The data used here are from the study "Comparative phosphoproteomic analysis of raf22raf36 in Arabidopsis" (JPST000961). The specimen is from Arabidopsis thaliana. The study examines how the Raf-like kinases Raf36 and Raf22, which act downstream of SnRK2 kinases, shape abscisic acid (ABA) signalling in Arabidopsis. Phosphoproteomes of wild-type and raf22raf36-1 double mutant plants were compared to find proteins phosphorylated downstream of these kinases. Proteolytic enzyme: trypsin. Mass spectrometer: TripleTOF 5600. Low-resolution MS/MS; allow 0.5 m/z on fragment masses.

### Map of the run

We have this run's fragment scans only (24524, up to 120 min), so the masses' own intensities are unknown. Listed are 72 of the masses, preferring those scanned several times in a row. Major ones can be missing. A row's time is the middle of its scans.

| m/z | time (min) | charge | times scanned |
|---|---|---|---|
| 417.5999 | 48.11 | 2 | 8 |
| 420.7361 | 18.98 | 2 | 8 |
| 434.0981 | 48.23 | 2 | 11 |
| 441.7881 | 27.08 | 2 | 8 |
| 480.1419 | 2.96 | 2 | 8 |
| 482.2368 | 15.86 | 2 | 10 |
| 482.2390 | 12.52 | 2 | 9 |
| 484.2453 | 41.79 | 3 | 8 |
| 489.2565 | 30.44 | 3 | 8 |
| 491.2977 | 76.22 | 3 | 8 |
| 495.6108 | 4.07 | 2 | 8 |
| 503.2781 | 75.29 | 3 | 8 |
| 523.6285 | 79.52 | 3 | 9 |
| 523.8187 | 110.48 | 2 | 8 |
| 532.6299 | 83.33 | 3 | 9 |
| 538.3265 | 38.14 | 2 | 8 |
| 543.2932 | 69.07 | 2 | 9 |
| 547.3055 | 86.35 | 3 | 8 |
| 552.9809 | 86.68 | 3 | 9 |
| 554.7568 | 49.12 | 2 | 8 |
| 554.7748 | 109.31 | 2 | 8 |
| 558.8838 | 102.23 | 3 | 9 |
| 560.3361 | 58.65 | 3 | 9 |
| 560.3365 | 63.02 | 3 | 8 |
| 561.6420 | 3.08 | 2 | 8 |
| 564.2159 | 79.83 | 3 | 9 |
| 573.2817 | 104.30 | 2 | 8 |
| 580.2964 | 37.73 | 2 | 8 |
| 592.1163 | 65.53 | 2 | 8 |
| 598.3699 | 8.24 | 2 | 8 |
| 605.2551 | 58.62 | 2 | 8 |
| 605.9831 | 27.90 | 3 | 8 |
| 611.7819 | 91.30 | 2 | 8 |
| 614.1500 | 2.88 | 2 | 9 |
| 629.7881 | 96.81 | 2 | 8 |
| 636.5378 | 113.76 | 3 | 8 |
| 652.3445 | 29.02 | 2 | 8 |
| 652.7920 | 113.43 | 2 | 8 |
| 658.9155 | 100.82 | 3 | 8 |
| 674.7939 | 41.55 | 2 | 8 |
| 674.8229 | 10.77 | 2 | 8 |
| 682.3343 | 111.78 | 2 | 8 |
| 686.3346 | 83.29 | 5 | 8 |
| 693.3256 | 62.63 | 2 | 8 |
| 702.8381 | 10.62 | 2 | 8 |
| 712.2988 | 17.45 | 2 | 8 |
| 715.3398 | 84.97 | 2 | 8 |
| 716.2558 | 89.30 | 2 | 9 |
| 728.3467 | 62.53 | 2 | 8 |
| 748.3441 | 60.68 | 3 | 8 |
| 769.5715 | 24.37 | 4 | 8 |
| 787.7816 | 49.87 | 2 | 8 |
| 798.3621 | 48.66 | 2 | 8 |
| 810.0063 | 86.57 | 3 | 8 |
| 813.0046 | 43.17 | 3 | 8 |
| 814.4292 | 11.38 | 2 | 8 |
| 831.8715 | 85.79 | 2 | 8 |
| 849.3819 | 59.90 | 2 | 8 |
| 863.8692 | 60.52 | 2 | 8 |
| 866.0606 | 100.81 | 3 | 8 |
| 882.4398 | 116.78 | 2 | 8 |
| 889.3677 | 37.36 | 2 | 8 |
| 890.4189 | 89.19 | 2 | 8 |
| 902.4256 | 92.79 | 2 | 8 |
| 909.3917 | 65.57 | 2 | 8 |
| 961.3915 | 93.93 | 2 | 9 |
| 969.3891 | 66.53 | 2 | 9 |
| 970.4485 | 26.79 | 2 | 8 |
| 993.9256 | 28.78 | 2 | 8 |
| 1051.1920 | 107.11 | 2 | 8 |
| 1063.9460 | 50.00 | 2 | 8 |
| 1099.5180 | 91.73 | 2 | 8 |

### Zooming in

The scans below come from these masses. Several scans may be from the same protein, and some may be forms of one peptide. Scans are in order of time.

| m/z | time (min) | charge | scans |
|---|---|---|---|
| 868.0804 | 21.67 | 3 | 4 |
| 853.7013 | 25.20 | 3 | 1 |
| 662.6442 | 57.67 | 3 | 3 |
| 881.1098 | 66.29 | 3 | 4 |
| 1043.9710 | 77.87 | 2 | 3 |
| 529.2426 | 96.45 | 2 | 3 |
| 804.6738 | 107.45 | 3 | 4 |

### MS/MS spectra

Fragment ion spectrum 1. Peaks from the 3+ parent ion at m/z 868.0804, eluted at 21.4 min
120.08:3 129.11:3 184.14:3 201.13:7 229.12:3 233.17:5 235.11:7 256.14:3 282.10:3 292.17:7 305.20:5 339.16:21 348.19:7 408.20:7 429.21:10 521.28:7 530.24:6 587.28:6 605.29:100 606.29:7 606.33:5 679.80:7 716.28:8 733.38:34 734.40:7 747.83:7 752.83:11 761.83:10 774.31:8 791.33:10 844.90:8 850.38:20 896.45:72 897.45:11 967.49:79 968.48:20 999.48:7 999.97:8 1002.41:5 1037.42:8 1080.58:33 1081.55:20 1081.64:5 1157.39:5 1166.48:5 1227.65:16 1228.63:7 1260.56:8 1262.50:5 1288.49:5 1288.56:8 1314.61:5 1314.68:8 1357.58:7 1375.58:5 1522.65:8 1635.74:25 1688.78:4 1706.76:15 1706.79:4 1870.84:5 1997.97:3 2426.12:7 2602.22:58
Labelled peaks:
* 120.08 = immonium F
* 339.16 = b(7)++
* 530.24 = y(14)-H3PO4+++
* 587.28 = b(6)-H2O
* 605.29 = b(6)
* 752.83 = y(13)-H2O++ or y(20)-H2O+++
* 761.83 = y(13)++
* 844.90 = y(23)+++
* 999.97 = y(18)++
* 1080.58 = b(11) or b(20)++
* 1227.65 = b(12)
* 1357.58 = y(12)-H2O
* 1375.58 = y(12)
* 1522.65 = y(13)
* 1997.97 = y(18)
Peptide: AGEALYALGAYFATTTT(ph)PVT(ph)PAKK (35%); AGEALYALGAYFATTT(ph)TPVT(ph)PAKK (10%); AGEALYALGAYFATT(ph)TTPVT(ph)PAKK (5%); another sequence or form (50%)
Protein: Jacalin-related lectin 33 (JAL33, O04311), if the peptide is right

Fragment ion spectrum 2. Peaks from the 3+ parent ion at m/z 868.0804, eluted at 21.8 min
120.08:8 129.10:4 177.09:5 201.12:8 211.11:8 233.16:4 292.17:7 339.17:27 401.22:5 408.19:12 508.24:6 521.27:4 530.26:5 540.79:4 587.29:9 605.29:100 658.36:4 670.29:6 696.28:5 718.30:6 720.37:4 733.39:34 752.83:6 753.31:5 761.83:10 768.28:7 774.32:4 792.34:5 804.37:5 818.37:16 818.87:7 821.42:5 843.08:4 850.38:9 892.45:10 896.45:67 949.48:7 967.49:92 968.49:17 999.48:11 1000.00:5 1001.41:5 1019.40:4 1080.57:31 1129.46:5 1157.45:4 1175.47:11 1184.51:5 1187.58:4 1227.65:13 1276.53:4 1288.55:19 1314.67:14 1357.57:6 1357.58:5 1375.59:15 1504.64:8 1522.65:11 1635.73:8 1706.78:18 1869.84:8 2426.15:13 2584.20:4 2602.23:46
Labelled peaks:
* 120.08 = immonium F
* 508.24 = y(13)+++
* 530.26 = y(14)-H3PO4+++
* 540.79 = b(11)++
* 587.29 = b(6)-H2O
* 605.29 = b(6)
* 658.36 = b(7)-H2O
* 761.83 = y(13)++
* 792.34 = b(16)-H2O++
* 818.37 = a(9)
* 843.08 = b(17)-H3PO4++
* 999.48 = y(18)++
* 1001.41 = y(8)
* 1080.57 = b(11) or b(20)++
* 1227.65 = b(12)
* 1357.57 = y(12)-H2O
* 1375.59 = y(12)
* 1504.64 = y(13)-H2O
* 1522.65 = y(13)
Peptide: AGEALYALGAYFATTTT(ph)PVT(ph)PAKK (70%); another sequence or form (30%)
Protein: Jacalin-related lectin 33 (JAL33, O04311), if the peptide is right

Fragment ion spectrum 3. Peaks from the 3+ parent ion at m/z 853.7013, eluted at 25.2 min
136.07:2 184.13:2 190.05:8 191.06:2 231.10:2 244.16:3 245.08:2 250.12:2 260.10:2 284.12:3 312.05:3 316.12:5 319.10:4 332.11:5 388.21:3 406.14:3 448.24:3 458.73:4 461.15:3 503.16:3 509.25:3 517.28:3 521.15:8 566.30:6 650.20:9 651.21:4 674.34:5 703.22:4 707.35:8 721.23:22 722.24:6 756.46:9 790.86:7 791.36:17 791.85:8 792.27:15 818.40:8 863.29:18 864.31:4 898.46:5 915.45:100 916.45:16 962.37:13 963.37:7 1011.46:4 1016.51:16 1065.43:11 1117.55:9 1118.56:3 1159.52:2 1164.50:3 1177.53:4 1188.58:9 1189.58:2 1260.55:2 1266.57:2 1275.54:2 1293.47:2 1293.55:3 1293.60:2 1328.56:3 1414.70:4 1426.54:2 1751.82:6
Labelled peaks:
* 136.07 = immonium Y
* 260.10 = y(5)++
* 703.22 = y(7)-H2O
* 721.23 = y(7)
* 722.24 = y(7) isotope
* 818.40 = b(7)-H2O
* 863.29 = y(9)
* 864.31 = y(9) isotope
* 962.37 = b(18)++
* 1260.55 = b(11)-H2O
Peptide: DLVDVMYRDNGPDFGAASDGDGDR picked at isotope +2 (40%); DGKC(cam)RYWFPC(cam)VSSVYSSTGSDT (5%); another sequence or form (55%)
Protein: Phosphoglucomutase, chloroplastic (PGMP, Q9SCY0), if the peptide is right

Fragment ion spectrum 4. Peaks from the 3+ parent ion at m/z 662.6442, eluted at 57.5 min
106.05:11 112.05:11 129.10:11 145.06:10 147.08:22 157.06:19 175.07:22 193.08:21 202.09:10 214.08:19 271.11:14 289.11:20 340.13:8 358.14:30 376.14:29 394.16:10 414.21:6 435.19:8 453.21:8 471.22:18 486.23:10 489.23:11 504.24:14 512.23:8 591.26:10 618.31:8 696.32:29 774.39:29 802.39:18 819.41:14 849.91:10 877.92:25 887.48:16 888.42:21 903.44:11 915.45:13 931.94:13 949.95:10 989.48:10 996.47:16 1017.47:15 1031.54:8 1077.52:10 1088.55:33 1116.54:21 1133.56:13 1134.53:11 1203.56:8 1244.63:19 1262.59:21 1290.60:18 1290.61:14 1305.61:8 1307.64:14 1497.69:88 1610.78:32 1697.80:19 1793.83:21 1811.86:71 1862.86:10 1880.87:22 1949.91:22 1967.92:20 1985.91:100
Labelled peaks:
* 129.10 = a(1)
* 145.06 = y(3)++
* 157.06 = y(1)-H2O
* 175.07 = y(1)
* 214.08 = y(2)-H2O
* 271.11 = y(3)-H2O
* 289.11 = y(3)
* 358.14 = y(4)-H2O
* 376.14 = y(4)
* 471.22 = y(5)-H2O
* 489.23 = y(5)
* 696.32 = b(6)
* 774.39 = y(17)-H2O++
* 877.92 = b(18)++
* 915.45 = y(19)++ or y(10)-NH3
* 1203.56 = y(13)
* 1290.60 = y(14)
* 1497.69 = b(15)
* 1610.78 = b(16)
* 1697.80 = b(17)
* 1793.83 = b(19)-H2O
* 1811.86 = b(19)
Peptide: RS(ph)PSSTSLSATSGPTISGGR (20%); RSPSSTSLSATSGPT(ph)ISGGR (15%); RSPS(ph)STSLSATSGPTISGGR (10%); RSPSSTSLSATS(ph)GPTISGGR (10%); another sequence or form (45%)
Protein: Uncharacterized protein (C24_LOCUS11992, A0A5S9XA81), if the peptide is right

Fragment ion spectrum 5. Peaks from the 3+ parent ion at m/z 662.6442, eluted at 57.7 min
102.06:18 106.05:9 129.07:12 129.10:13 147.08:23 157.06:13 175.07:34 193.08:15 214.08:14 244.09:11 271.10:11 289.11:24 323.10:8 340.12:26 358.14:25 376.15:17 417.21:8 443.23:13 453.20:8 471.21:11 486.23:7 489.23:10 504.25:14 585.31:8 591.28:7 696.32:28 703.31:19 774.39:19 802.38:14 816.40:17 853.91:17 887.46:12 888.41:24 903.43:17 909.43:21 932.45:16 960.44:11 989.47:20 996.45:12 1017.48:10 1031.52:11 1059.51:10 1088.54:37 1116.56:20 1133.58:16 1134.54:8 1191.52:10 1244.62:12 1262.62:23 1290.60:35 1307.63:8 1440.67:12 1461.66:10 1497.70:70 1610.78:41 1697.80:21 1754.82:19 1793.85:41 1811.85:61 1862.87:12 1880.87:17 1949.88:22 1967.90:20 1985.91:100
Labelled peaks:
* 129.10 = a(1)
* 157.06 = y(1)-H2O
* 175.07 = y(1)
* 214.08 = y(2)-H2O
* 244.09 = b(2)
* 271.10 = y(3)-H2O
* 289.11 = y(3)
* 358.14 = y(4)-H2O
* 376.15 = y(4)
* 443.23 = b(9)-H3PO4++
* 471.21 = y(5)-H2O
* 489.23 = y(5)
* 703.31 = b(7)
* 774.39 = y(17)-H3PO4++
* 816.40 = b(8)
* 932.45 = y(10)
* 1497.70 = b(15)
* 1610.78 = b(16)
* 1697.80 = b(17)
* 1754.82 = b(18)
* 1793.85 = b(19)-H2O
* 1811.85 = b(19)
Peptide: RSPSSTSLS(ph)ATSGPTISGGR (40%); RSPSSTSLSATSGPT(ph)ISGGR (25%); RSPSSTSLSATS(ph)GPTISGGR (15%); RSPSSTSLSAT(ph)SGPTISGGR (10%)
Protein: Uncharacterized protein (C24_LOCUS11992, A0A5S9XA81)

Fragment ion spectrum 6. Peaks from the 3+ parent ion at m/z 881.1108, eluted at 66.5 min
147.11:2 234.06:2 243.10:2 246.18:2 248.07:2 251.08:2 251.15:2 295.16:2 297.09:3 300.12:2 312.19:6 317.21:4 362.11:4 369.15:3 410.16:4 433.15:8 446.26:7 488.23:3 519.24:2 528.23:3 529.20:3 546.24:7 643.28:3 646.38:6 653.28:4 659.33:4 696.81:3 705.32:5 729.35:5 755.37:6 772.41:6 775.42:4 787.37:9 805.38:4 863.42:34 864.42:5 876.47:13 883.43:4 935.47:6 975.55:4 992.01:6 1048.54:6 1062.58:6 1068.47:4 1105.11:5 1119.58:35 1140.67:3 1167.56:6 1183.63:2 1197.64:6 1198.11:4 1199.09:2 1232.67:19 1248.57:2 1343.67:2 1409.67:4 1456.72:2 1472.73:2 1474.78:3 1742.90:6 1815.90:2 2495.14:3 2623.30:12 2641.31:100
Labelled peaks:
* 147.11 = y(1)
* 246.18 = y(2)
* 519.24 = b(4)
* 528.23 = y(5)-NH3
* 863.42 = b(7)
* 864.42 = b(7) isotope
* 1742.90 = b(12)
* 2495.14 = b(19)
Peptide: QRFSQSEVKC(gsh)LMLQLLEGVK (35%); C(cam)SEENSEAEKVEDLVIKSFSLVK picked at isotope +1 (10%); another sequence or form (55%)
Protein: cyclin-dependent kinase (AT9943_LOCUS4874, A0A7G2E4R9), if the peptide is right

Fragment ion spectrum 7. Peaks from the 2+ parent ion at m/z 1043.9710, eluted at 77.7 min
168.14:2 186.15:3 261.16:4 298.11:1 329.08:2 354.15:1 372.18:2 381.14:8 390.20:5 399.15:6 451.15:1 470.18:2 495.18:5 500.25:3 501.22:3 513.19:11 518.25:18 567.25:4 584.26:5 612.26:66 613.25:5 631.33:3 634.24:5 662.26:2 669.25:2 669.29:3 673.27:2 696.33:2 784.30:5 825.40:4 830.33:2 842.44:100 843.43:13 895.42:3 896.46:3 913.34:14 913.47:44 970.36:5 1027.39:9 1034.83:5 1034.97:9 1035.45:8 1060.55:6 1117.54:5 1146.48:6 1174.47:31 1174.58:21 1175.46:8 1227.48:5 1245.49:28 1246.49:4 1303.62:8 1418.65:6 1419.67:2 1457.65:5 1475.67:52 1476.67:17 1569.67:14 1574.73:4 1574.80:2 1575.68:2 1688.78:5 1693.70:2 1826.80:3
Labelled peaks:
* 495.18 = b(4)-H2O
* 513.19 = b(4)
* 584.26 = a(5)
* 612.26 = b(5)
* 613.25 = b(5) isotope
* 784.30 = b(7)
* 895.42 = b(8)-H2O
* 913.47 = b(8)
* 1027.39 = y(9)
* 1034.97 = parent-H2O++
* 1060.55 = b(9)
* 1174.47 = y(10)
* 1303.62 = y(11)
* 1457.65 = y(13)-H2O
* 1475.67 = y(13)
* 1476.67 = y(13) isotope
* 1574.73 = y(14)
Peptide: ARREVTAEM(ox)SEDFSEGEK (90%)
Protein: Probable sucrose-phosphate synthase 2 (SPS2, Q9FY54)

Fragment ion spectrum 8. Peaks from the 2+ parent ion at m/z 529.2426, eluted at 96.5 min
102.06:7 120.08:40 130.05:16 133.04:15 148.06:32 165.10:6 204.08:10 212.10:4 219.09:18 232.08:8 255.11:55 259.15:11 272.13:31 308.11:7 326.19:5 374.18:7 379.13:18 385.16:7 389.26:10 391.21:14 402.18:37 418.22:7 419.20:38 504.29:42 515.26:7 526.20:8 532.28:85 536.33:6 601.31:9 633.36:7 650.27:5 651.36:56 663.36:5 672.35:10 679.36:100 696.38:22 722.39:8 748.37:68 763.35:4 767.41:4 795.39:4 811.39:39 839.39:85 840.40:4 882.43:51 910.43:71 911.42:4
Labelled peaks:
* 120.08 = a(1)
* 130.05 = y(1)-NH3
* 219.09 = b(2)
* 379.13 = b(3)
* 515.26 = y(5)-NH3
* 526.20 = b(4)
* 532.28 = y(5)
* 679.36 = y(6)
* 767.41 = b(6)
* 839.39 = y(7)
* 840.40 = y(7) isotope
* 910.43 = y(8)
Peptide: M(ox)AC(cam)M(ox)KLGSK (90%)
Protein: BTB/POZ domain-containing protein At1g30440 (At1g30440, Q9S9Q9)

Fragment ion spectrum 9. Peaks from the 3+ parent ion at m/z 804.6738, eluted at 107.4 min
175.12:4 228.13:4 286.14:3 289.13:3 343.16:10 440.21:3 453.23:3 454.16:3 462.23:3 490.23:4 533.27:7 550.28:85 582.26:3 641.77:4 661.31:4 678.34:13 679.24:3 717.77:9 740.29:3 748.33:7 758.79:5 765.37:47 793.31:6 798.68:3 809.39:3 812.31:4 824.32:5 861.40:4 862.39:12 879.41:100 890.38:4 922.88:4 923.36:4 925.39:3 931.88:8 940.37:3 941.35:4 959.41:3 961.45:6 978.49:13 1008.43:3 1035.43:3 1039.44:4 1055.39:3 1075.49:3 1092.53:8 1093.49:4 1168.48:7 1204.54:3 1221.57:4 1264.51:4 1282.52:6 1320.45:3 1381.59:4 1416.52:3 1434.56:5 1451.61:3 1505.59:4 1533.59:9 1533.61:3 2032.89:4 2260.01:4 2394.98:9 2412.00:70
Labelled peaks: -
Peptide: unknown

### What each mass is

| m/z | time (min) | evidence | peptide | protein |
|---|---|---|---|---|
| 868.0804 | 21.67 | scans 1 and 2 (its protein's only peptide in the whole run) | AGEALYALGAYFATTTT(ph)PVT(ph)PAKK (uncertain) | JAL33, if the peptide is right (rests on one peptide) |
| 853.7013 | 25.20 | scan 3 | DLVDVMYRDNGPDFGAASDGDGDR picked at isotope +2 (only a guess) | PGMP, if the peptide is right |
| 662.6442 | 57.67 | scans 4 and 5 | RSPSSTSLS(ph)ATSGPTISGGR (site uncertain) | Uncharacterized protein (A0A5S9XA81) |
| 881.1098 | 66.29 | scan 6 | QRFSQSEVKC(gsh)LMLQLLEGVK (only a guess) | cyclin-dependent kinase (A0A7G2E4R9), if the peptide is right |
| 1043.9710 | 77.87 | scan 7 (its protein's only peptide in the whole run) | ARREVTAEM(ox)SEDFSEGEK | SPS2 (rests on one peptide) |
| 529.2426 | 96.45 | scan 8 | M(ox)AC(cam)M(ox)KLGSK | At1g30440 |
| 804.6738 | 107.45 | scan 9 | no label | - |